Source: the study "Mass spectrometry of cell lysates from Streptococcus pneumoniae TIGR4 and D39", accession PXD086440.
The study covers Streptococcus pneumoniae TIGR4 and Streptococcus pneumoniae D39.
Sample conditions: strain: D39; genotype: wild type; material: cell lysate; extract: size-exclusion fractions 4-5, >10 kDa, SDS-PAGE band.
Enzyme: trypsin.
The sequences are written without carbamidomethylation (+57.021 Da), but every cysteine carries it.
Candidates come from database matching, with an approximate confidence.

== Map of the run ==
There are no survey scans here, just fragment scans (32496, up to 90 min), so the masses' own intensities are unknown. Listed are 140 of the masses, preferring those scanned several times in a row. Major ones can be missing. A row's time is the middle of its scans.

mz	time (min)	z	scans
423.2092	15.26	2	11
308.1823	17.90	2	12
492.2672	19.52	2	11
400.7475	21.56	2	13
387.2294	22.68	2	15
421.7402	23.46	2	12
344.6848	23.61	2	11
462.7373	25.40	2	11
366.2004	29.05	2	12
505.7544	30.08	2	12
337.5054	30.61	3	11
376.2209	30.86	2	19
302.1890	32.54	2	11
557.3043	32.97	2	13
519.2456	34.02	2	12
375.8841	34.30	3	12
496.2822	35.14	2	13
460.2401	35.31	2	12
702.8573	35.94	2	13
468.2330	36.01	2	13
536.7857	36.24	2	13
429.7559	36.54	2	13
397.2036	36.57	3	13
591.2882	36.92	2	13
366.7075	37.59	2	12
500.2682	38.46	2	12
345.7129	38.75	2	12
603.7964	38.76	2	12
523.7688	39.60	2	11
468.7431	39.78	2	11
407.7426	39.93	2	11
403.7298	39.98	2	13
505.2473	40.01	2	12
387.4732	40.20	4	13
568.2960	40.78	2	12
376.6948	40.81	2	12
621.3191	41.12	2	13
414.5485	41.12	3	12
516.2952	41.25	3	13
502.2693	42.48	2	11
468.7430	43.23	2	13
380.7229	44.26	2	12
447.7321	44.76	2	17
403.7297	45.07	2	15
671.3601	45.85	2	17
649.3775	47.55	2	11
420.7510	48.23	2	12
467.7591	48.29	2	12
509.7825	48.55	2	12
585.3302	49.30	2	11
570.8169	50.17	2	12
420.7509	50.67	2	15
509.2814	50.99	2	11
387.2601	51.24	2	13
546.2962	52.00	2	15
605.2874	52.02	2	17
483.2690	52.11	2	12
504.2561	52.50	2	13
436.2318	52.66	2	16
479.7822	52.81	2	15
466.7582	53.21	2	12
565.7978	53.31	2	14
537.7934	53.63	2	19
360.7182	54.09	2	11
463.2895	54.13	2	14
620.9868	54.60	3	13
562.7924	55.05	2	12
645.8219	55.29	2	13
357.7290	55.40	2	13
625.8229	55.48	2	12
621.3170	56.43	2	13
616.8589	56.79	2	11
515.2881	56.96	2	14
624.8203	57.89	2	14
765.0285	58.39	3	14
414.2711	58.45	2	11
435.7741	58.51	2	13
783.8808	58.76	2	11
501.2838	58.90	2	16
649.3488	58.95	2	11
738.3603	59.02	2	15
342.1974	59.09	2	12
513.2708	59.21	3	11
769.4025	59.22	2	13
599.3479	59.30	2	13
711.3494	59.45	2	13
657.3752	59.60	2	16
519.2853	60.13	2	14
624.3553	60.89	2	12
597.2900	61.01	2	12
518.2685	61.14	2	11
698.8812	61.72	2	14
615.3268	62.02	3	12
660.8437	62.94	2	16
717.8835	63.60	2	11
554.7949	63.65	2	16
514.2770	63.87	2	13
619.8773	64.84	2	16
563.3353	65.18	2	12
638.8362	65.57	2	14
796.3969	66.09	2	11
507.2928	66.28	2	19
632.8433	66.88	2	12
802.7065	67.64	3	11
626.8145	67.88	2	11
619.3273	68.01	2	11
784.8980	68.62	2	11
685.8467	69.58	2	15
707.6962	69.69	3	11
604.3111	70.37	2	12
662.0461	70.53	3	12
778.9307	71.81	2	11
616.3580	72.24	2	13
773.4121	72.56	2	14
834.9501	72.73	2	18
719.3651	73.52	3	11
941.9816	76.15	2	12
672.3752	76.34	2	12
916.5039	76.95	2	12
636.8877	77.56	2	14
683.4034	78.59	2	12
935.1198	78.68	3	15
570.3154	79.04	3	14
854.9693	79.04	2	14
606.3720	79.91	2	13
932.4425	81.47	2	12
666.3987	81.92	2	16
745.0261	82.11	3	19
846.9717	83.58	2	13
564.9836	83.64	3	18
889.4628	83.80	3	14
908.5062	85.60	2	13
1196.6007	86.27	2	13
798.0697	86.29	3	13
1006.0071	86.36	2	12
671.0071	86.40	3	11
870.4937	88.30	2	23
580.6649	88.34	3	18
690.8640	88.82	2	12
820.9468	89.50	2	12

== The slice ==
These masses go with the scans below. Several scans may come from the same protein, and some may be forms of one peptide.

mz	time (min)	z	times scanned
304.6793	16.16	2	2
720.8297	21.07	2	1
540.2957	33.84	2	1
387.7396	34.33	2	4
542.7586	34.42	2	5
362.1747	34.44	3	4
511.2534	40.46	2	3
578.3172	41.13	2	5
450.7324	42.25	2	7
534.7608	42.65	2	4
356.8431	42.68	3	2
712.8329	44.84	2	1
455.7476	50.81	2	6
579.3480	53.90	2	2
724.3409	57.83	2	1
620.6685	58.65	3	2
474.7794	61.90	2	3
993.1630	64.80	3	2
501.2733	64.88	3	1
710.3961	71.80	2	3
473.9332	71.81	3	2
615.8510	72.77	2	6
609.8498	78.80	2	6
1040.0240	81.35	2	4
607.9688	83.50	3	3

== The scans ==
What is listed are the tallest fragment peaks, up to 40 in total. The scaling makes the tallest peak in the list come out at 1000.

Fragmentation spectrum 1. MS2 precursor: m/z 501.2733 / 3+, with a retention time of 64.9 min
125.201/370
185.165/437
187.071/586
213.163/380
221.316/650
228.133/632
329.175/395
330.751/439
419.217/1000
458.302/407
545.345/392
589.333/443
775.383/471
Ions assigned:
  419.217 y4
  589.333 y6 +AV
  775.383 y8 +GE
  213.163 b2 +IV
  185.165 a2
  187.071 int. GE
  228.133 int. LN
Top candidate: IVLNMGVGEAVSNAK
ID confidence: strong
Close rivals: none

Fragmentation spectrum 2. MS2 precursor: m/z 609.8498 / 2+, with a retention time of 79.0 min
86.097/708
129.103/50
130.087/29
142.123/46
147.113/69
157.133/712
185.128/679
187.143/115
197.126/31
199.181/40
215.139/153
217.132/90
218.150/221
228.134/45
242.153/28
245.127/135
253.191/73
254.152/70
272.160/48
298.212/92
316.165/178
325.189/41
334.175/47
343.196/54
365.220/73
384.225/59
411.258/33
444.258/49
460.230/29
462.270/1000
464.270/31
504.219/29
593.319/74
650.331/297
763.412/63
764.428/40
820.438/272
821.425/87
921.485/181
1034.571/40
Ions assigned:
  147.113 y1 +K
  218.150 y2 +A
  365.220 y3 +F
  462.270 y4 +P
  650.331 y6 +GM
  763.412 y7 +L
  820.438 y8 +G
  921.485 y9 +T
  1034.571 y10 +L
  185.128 b2 +AL
  298.212 b3 +L
  129.103 y1-H2O
  130.087 y1-NH3
  444.258 y4-H2O
  157.133 a2
  187.143 int. LT-CO
  197.126 int. LT-H2O
  215.139 int. LT
  217.132 int. PF-CO
  228.134 int. GLG
  245.127 int. PF
  254.152 int. LTG-H2O
  272.160 int. LTG
  316.165 int. PFA
  86.097 immonium L/I
Top candidate: ALLTGLGMPFAK
ID confidence: very strong
Close rivals: none

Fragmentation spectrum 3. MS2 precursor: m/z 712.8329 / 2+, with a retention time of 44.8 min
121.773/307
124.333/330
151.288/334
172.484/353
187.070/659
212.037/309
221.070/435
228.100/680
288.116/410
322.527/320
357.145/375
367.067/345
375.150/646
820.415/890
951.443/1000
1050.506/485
Ions assigned:
  820.415 y8
  951.443 y9 +M
  1050.506 y10 +V
  375.150 b4
  228.100 b3-H2O
  357.145 b4-H2O
  187.070 int. GE
Top candidate: STGEVMGSDATLEK
ID confidence: weak
Close rivals: none

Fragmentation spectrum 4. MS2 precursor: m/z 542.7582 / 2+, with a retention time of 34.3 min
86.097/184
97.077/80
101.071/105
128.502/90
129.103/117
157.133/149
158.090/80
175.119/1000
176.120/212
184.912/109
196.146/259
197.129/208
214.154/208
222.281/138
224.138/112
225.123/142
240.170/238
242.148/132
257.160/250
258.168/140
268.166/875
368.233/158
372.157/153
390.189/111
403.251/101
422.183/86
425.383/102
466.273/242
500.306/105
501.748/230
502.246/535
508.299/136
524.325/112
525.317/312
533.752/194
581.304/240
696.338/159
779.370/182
Ions assigned:
  175.119 y1 +R
  466.273 y3 +YK
  581.304 y4 +D
  696.338 y5 +D
  422.183 y6^2+ +M[Oxidation]
  242.148 b2 +QL
  158.090 y1-NH3
  779.370 y6-CH4SO
  390.189 y6-CH4SO^2+
  224.138 b2-H2O
  225.123 b2-NH3
  372.157 b3-NH3
  101.071 a1
  214.154 a2
  533.752 precursor-H2O^2+
  86.097 immonium L/I
  176.120 y1 isotope
Top candidate: QLM[Oxidation]DDYKR
ID confidence: very strong
Close rivals: none

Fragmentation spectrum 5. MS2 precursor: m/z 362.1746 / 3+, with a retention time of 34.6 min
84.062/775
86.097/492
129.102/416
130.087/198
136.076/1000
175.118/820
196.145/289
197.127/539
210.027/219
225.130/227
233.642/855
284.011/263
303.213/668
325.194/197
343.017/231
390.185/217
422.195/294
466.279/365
Ions assigned:
  175.118 y1 +R
  303.213 y2 +K
  466.279 y3 +Y
  233.642 y3^2+
  422.195 y6^2+ +M[Oxidation]DD
  225.130 y3-NH3^2+
  390.185 y6-CH4SO^2+
  86.097 immonium L/I
  136.076 immonium Y
Top candidate: QLM[Oxidation]DDYKR
ID confidence: strong
Close rivals: none

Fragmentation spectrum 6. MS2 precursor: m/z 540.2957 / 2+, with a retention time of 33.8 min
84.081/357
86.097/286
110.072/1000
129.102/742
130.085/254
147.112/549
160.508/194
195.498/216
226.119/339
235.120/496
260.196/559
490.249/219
Ions assigned:
  147.112 y1 +K
  260.196 y2 +L
  490.249 y4 +DD
  235.120 b2 +HP
  129.102 y1-H2O
  130.085 y1-NH3
  226.119 int. PQ
  84.081 immonium K-NH3
  86.097 immonium L/I
  110.072 immonium H
Top candidate: HPQVKDDLK
ID confidence: strong
Close rivals: none

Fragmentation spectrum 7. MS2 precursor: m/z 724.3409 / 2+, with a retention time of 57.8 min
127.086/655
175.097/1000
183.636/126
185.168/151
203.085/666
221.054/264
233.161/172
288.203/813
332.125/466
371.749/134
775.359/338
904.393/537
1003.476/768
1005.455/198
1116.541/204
Ions assigned:
  288.203 y2 +LR
  775.359 y6
  904.393 y7 +E
  1003.476 y8 +V
  1116.541 y9 +I
  203.085 b2 +AM
  332.125 b3 +E
Top candidate: AMEIVENEEDLR
ID confidence: very strong
Close rivals: none

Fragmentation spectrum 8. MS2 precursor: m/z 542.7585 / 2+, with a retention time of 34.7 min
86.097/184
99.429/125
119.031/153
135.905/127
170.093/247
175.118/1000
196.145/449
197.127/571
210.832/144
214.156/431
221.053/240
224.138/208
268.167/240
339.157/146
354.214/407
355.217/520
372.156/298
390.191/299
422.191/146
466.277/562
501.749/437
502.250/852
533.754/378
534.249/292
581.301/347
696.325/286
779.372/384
Same neutral mass as scan 5, at another charge and at about the same time. Recurring here: scan 5's y1, y3 and y6^2+.
Ions assigned:
  175.118 y1 +R
  466.277 y3 +YK
  581.301 y4 +D
  696.325 y5 +D
  422.191 y6^2+ +M[Oxidation]
  224.138 b2-H2O
  372.156 b3-NH3
  214.156 a2
  533.754 precursor-H2O^2+
  534.249 precursor-NH3^2+
  86.097 immonium L/I
Top candidate: QLM[Oxidation]DDYKR
ID confidence: very strong
Close rivals: none

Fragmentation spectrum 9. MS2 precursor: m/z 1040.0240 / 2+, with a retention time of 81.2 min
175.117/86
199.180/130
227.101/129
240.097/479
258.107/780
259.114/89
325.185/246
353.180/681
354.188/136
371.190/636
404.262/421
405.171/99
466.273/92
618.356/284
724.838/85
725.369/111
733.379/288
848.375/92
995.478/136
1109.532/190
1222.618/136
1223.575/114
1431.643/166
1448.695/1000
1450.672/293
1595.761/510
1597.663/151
Ions assigned:
  175.117 y1 +R
  404.262 y3 +KT
  618.356 y5 +VD
  733.379 y6 +D
  995.478 y8 +FD
  1109.532 y9 +N
  1222.618 y10 +I
  1448.695 y12 +PE
  1595.761 y13 +F
  258.107 b2 +EQ
  371.190 b3 +L
  240.097 b2-H2O
  353.180 b3-H2O
  466.273 b4-H2O
  227.101 int. PE
Top candidate: EQLIFPEINFDDVDKTR
ID confidence: very strong
Close rivals: none

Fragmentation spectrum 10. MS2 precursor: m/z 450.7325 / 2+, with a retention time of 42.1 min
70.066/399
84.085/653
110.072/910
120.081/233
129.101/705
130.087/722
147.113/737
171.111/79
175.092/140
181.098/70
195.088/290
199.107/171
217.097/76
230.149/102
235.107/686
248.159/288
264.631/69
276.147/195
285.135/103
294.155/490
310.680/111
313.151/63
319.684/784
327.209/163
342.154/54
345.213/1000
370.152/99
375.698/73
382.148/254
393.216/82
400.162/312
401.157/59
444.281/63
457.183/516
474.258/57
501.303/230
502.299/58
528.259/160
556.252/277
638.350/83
Ions assigned:
  147.113 y1 +K
  248.159 y2 +T
  345.213 y3 +P
  444.281 y4 +V
  501.303 y5 +G
  319.684 y6^2+ +H
  393.216 y7^2+ +F
  400.162 b3 +DFH
  457.183 b4 +G
  556.252 b5 +V
  129.101 y1-H2O
  130.087 y1-NH3
  230.149 y2-H2O
  310.680 y6-H2O^2+
  382.148 b3-H2O
  235.107 a2
  528.259 a5
  171.111 int. PT-CO
  181.098 int. PT-H2O
  195.088 int. HG
  199.107 int. PT
  285.135 int. FH
  294.155 int. HGV
  342.154 int. FHG
  70.066 immonium P
  110.072 immonium H
  120.081 immonium F
Top candidate: DFHGVPTK
ID confidence: very strong
Close rivals: none

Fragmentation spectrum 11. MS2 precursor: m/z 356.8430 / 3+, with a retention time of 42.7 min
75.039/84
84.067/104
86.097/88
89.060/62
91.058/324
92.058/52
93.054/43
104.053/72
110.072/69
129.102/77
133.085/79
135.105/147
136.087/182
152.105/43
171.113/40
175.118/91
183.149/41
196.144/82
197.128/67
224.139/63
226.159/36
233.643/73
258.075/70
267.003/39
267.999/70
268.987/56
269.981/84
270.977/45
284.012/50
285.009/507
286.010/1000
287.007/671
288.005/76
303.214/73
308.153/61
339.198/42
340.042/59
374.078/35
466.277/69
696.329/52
Against scan 4, the neutral mass is about 15.99 Da lighter. The peaks in common include that scan's y1, y3 and y5.
Ions assigned:
  175.118 y1 +R
  303.214 y2 +K
  466.277 y3 +Y
  233.643 y3^2+
  696.329 y5 +DD
  224.139 b2-H2O
  86.097 immonium L/I
  104.053 immonium M
Top candidate: QLMDDYKR
ID confidence: strong
Close rivals: none

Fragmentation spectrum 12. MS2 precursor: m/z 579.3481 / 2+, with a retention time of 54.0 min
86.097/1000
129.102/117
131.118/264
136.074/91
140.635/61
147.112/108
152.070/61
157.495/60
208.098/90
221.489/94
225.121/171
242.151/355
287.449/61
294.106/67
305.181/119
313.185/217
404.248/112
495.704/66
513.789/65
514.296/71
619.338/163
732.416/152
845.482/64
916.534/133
Ions assigned:
  147.112 y1 +K
  305.181 y3 +GT
  404.248 y4 +V
  619.338 y6 +NT
  732.416 y7 +I
  916.534 y9 +AI
  242.151 b2 +IQ
  313.185 b3 +A
  129.102 y1-H2O
  513.789 y10-H2O^2+
  514.296 y10-NH3^2+
  225.121 b2-NH3
  86.097 immonium L/I
Top candidate: IQAIINTVGTK
ID confidence: very strong
Close rivals: none

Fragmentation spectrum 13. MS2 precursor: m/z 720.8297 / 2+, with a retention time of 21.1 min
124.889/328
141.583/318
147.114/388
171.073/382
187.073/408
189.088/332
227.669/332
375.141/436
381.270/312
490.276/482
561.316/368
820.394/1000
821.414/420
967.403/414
Ions assigned:
  147.114 y1 +K
  561.316 y5
  820.394 y8 +GSD
  189.088 b2 +ST
  171.073 b2-H2O
  187.073 int. GE
Top candidate: STGEVM[Oxidation]GSDATLEK
ID confidence: strong
Close rivals: none

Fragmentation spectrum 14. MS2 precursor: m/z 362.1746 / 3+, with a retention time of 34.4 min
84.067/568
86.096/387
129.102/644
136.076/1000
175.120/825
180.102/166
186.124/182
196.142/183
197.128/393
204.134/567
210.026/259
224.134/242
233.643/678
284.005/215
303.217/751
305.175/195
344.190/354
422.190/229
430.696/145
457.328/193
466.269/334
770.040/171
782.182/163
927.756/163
The same precursor as scan 5 and at about the same time. The peaks in common include scan 5's y1, y2, y3^2+ and y6^2+.
Ions assigned:
  175.120 y1 +R
  303.217 y2 +K
  233.643 y3^2+ +Y
  422.190 y6^2+ +M[Oxidation]DD
  86.096 immonium L/I
  136.076 immonium Y
Top candidate: QLM[Oxidation]DDYKR
ID confidence: very strong
Close rivals: none

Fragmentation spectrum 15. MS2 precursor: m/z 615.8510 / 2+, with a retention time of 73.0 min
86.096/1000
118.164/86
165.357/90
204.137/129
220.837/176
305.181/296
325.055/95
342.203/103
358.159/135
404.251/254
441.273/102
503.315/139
Ions assigned:
  204.137 y2 +GK
  305.181 y3 +T
  404.251 y4 +V
  503.315 y5 +V
  342.203 int. DIL
  358.159 int. IED
  441.273 int. DILV
  86.096 immonium L/I
Top candidate: SGIEDILVVTGK
ID confidence: strong
Close rivals: none

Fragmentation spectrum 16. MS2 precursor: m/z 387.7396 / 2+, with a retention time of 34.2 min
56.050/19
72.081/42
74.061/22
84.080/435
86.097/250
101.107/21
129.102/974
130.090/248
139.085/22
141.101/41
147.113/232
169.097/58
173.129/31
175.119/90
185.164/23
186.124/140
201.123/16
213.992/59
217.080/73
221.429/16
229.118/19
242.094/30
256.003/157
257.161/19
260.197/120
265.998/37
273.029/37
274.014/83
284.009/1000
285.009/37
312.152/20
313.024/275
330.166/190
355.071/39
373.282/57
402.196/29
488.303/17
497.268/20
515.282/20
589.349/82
Ions assigned:
  147.113 y1 +K
  260.197 y2 +L
  373.282 y3 +L
  488.303 y4 +D
  589.349 y5 +T
  186.124 b2 +GK
  402.196 b4 +TD
  515.282 b5 +L
  129.102 y1-H2O
  169.097 b2-NH3
  497.268 b5-H2O
  330.166 int. TDL
  74.061 immonium T
  84.080 immonium K-NH3
  86.097 immonium L/I
  101.107 immonium K
Top candidate: GKTDLLK
ID confidence: very strong
Close rivals: none

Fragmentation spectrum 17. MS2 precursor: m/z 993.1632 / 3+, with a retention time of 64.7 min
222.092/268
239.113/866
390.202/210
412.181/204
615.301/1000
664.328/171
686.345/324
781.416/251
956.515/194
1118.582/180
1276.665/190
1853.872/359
Ions assigned:
  390.202 y4
  615.301 y6 +PQ
  686.345 y7 +A
  1118.582 y11
  1276.665 y13 +SA
  1853.872 y18
  239.113 b2 +TH
  781.416 b8
  412.181 int. PQGE
Top candidate: THASTIAVM[Oxidation]PVPHDEVSAYGVIAPQGEGK
ID confidence: strong
Close rivals: none

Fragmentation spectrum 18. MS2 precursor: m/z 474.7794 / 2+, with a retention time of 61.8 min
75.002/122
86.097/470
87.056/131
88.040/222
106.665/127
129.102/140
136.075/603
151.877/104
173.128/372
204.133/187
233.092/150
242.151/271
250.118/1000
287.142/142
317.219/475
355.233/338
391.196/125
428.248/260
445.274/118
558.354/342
Ions assigned:
  204.133 y2 +GK
  317.219 y3 +L
  445.274 y4 +Q
  558.354 y5 +I
  391.196 b3 +NYL
  129.102 y1-H2O
  428.248 y4-NH3
  87.056 a1
  250.118 a2
  242.151 int. IQ
  355.233 int. LIQ
  86.097 immonium L/I
  136.075 immonium Y
Top candidate: NYLIQLGK
ID confidence: very strong
Close rivals: none

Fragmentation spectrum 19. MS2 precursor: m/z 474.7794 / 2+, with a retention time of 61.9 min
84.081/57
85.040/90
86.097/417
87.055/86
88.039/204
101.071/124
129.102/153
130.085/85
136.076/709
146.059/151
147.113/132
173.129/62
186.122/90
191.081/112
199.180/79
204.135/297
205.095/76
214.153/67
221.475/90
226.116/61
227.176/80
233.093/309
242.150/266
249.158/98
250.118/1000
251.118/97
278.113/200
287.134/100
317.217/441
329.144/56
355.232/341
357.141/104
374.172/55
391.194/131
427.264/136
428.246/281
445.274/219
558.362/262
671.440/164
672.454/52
The same precursor as scan 18 and at about the same time. Shared peaks include that scan's b3, y2, y3, y4 and y5.
Ions assigned:
  147.113 y1 +K
  204.135 y2 +G
  317.217 y3 +L
  445.274 y4 +Q
  558.362 y5 +I
  671.440 y6 +L
  278.113 b2 +NY
  391.194 b3 +L
  129.102 y1-H2O
  130.085 y1-NH3
  186.122 y2-H2O
  427.264 y4-H2O
  428.246 y4-NH3
  374.172 b3-NH3
  87.055 a1
  250.118 a2
  199.180 int. LI-CO
  214.153 int. IQ-CO
  227.176 int. LI
  242.150 int. IQ
  355.232 int. LIQ
  84.081 immonium K-NH3
  86.097 immonium L/I
  101.071 immonium Q
  136.076 immonium Y
Top candidate: NYLIQLGK
ID confidence: very strong
Close rivals: none

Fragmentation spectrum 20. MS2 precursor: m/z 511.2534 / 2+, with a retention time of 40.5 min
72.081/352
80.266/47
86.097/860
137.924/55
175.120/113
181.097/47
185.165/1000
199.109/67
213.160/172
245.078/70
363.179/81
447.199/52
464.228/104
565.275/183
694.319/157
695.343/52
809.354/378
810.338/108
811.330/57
Ions assigned:
  175.120 y1 +R
  363.179 y3 +GM
  464.228 y4 +T
  565.275 y5 +T
  694.319 y6 +E
  809.354 y7 +D
  213.160 b2 +LV
  447.199 y4-NH3
  185.165 a2
  245.078 int. DE
  72.081 immonium V
  86.097 immonium L/I
Top candidate: LVDETTGMR
ID confidence: very strong
Close rivals: none

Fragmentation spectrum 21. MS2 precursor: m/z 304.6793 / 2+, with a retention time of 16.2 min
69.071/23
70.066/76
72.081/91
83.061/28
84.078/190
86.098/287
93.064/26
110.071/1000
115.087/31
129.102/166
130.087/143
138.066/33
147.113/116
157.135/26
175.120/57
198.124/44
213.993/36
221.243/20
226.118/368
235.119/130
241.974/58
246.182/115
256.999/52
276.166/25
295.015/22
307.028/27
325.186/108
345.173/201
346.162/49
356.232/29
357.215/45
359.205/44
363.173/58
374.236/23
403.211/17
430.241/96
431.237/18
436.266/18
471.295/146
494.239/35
Ions assigned: no assignments
Top candidate: no peptide assigned

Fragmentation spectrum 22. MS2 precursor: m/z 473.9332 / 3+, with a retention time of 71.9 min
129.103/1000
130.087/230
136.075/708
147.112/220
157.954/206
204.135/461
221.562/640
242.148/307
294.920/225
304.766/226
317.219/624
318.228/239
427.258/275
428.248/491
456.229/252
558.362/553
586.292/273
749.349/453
Relative to scan 18, the neutral mass is about 471.23 Da heavier. Recurring here: that scan's y2, y3 and y5.
Ions assigned:
  147.112 y1 +K
  204.135 y2 +G
  317.219 y3 +L
  558.362 y5 +IQ
  586.292 b5
  749.349 b6 +Y
  129.103 y1-H2O
  130.087 y1-NH3
  428.248 y4-NH3
  136.075 immonium Y
Top candidate: DDLKNYLIQLGK
ID confidence: very strong
Close rivals: none

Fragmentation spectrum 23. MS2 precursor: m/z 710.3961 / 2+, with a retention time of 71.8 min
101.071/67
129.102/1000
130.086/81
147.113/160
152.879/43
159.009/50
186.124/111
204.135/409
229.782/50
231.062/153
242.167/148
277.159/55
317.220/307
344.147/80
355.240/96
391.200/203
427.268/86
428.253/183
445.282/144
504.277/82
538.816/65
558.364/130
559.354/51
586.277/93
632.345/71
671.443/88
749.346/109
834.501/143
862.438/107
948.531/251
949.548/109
The same neutral mass as scan 22, in a different charge state and at about the same time. Recurring here: that scan's b6, y1, y2, y3 and y5.
Ions assigned:
  147.113 y1 +K
  204.135 y2 +G
  317.220 y3 +L
  445.282 y4 +Q
  558.364 y5 +I
  671.443 y6 +L
  834.501 y7 +Y
  538.816 y9^2+ +KN
  231.062 b2 +DD
  344.147 b3 +L
  586.277 b5 +KN
  749.346 b6 +Y
  862.438 b7 +L
  129.102 y1-H2O
  130.086 y1-NH3
  186.124 y2-H2O
  427.268 y4-H2O
  428.253 y4-NH3
  391.200 int. NYL
  101.071 immonium Q
Top candidate: DDLKNYLIQLGK
ID confidence: very strong
Close rivals: none

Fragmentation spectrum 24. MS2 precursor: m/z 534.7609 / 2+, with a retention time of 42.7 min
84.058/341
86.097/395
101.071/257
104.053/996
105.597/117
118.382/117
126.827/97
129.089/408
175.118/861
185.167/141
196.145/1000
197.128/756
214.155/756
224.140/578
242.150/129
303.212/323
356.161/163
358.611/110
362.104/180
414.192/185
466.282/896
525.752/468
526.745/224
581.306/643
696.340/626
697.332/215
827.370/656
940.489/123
Same neutral mass as scan 11, in a different charge state and at about the same time. The peaks in common include scan 11's y1, y2, y3 and y5.
Ions assigned:
  175.118 y1 +R
  303.212 y2 +K
  466.282 y3 +Y
  581.306 y4 +D
  696.340 y5 +D
  827.370 y6 +M
  414.192 y6^2+
  242.150 b2 +QL
  224.140 b2-H2O
  356.161 b3-NH3
  101.071 a1
  214.155 a2
  525.752 precursor-H2O^2+
  362.104 int. MDD
  86.097 immonium L/I
  104.053 immonium M
Top candidate: QLMDDYKR
ID confidence: very strong
Close rivals: none

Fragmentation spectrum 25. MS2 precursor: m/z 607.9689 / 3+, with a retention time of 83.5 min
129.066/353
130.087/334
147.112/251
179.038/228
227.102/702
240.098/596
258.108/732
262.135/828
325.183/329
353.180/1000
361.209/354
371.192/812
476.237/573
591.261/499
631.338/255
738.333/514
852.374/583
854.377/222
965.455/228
Against scan 9, this peptide measures about 257.15 Da lighter. The peaks in common include scan 9's b2 and b3. Moved by the same mass: scan 9's y3 to 147.112 (y1 here), y5 to 361.209 (y3 here), y6 to 476.237 (y4 here), y8 to 738.333 (y6 here), y9 to 852.374 (y7 here).
Ions assigned:
  147.112 y1 +K
  262.135 y2 +D
  361.209 y3 +V
  476.237 y4 +D
  591.261 y5 +D
  738.333 y6 +F
  852.374 y7 +N
  965.455 y8 +I
  258.108 b2 +EQ
  371.192 b3 +L
  631.338 b5 +IF
  130.087 y1-NH3
  240.098 b2-H2O
  353.180 b3-H2O
  227.102 int. PE
Top candidate: EQLIFPEINFDDVDK
ID confidence: very strong
Close rivals: none

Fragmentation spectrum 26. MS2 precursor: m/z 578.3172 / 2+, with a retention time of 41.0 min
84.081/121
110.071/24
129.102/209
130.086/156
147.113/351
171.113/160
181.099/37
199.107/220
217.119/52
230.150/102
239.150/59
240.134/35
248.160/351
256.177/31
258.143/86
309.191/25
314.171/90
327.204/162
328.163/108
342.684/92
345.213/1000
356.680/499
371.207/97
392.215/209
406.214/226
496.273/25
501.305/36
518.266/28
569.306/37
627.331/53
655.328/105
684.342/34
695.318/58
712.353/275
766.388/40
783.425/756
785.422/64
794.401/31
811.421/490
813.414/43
Relative to scan 10, this peptide measures about 255.17 Da heavier. Shared peaks include scan 10's y1, y2, y3 and y5. Shifted by that mass: that scan's b3 to 655.328 (b5 here), b4 to 712.353 (b6 here), b5 to 811.421 (b7 here).
Ions assigned:
  147.113 y1 +K
  248.160 y2 +T
  345.213 y3 +P
  501.305 y5 +GV
  785.422 y7 +FH
  256.177 b2 +VR
  371.207 b3 +D
  518.266 b4 +F
  655.328 b5 +H
  328.163 b5^2+
  712.353 b6 +G
  356.680 b6^2+
  811.421 b7 +V
  406.214 b7^2+
  129.102 y1-H2O
  130.086 y1-NH3
  230.150 y2-H2O
  327.204 y3-H2O
  239.150 b2-NH3
  695.318 b6-NH3
  794.401 b7-NH3
  627.331 a5
  783.425 a7
  569.306 precursor-H2O^2+
  171.113 int. PT-CO
  199.107 int. PT
  84.081 immonium K-NH3
  110.071 immonium H
Top candidate: VRDFHGVPTK
ID confidence: very strong
Close rivals: none

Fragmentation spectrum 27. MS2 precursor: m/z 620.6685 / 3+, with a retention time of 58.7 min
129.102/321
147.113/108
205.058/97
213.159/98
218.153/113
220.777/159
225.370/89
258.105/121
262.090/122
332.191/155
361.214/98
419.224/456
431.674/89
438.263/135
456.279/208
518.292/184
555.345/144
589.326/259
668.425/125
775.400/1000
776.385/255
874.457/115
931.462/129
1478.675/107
Relative to scan 1, the neutral mass is about 358.19 Da heavier. Recurring here: that scan's y4, y6 and y8.
Ions assigned:
  147.113 y1 +K
  218.153 y2 +A
  332.191 y3 +N
  419.224 y4 +S
  518.292 y5 +V
  589.326 y6 +A
  775.400 y8 +GE
  874.457 y9 +V
  931.462 y10 +G
  456.279 b4
  555.345 b5 +V
  668.425 b6 +L
  129.102 y1-H2O
  438.263 b4-H2O
  213.159 int. IV
  258.105 int. GEA
Top candidate: VDKIVLNM[Oxidation]GVGEAVSNAK
ID confidence: very strong
Close rivals: none

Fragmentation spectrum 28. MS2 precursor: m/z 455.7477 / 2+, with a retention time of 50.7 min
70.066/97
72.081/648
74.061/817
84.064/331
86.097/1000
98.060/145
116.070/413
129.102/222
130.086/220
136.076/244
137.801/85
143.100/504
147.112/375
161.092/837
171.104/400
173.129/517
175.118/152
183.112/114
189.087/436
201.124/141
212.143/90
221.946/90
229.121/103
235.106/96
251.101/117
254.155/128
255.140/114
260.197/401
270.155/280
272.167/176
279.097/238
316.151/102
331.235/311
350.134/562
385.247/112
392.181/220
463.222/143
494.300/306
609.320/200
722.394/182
Ions assigned:
  147.112 y1 +K
  260.197 y2 +L
  331.235 y3 +A
  494.300 y4 +Y
  609.320 y5 +D
  722.394 y6 +I
  189.087 b2 +TS
  129.102 y1-H2O
  130.086 y1-NH3
  74.061 a1
  161.092 a2
  173.129 int. SI-CO
  183.112 int. SI-H2O
  201.124 int. SI
  235.106 int. YA
  251.101 int. DY-CO
  279.097 int. DY
  316.151 int. SID
  350.134 int. DYA
  392.181 int. IDY
  463.222 int. IDYA
  86.097 immonium L/I
  136.076 immonium Y
Top candidate: TSIDYALK
ID confidence: very strong
Close rivals: none

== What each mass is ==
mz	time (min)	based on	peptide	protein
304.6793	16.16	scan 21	unknown	-
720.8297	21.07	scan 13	STGEVM[Oxidation]GSDATLEK	carB
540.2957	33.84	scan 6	HPQVKDDLK	cap4C
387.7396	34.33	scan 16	GKTDLLK	cap4C
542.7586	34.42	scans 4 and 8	QLM[Oxidation]DDYKR	a variant or close relative of cap4C
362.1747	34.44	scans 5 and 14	QLM[Oxidation]DDYKR	a variant or close relative of cap4C
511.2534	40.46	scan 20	LVDETTGMR	a variant or close relative of cap4C
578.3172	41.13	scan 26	VRDFHGVPTK	rplE
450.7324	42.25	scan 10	DFHGVPTK	rplE
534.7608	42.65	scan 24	QLMDDYKR	a variant or close relative of cap4C
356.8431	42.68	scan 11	QLMDDYKR	a variant or close relative of cap4C
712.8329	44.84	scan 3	STGEVMGSDATLEK (uncertain)	carB, if the peptide is right
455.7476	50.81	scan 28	TSIDYALK	cap4C
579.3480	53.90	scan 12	IQAIINTVGTK	carB
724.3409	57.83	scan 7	AMEIVENEEDLR	carB
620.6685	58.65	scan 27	VDKIVLNM[Oxidation]GVGEAVSNAK	rplE
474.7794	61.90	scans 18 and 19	NYLIQLGK	cap4C
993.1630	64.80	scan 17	THASTIAVM[Oxidation]PVPHDEVSAYGVIAPQGEGK	cap4C
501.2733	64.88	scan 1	IVLNMGVGEAVSNAK	rplE
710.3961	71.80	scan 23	DDLKNYLIQLGK	cap4C
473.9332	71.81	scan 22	DDLKNYLIQLGK	cap4C
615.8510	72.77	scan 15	SGIEDILVVTGK	cap4C (or a close relative)
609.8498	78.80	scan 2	ALLTGLGMPFAK	rplE
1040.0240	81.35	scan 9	EQLIFPEINFDDVDKTR	rplE
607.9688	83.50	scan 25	EQLIFPEINFDDVDK	rplE

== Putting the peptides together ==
- Scans 1, 2, 9, 10, 25, 26 and 27: 7 peptides of Large ribosomal subunit protein uL5 (rplE, Q04MM4). These scans cover residues 32-49, 112-121, 135-151 and 169-180 of its 180 residues.
- Scans 4, 5, 6, 8, 11, 14, 15, 16, 17, 18, 19, 20, 22, 23, 24 and 28: 9 peptides of UTP--glucose-1-phosphate uridylyltransferase (cap4C, P58313) or of its close relatives.
- Scans 7, 12 and 13: 3 peptides of Carbamoyl phosphate synthase large chain (carB, Q04K48). These scans cover residues 716-727, 906-919 and 1003-1013 of its 1058 residues. Scan 3 may belong here too.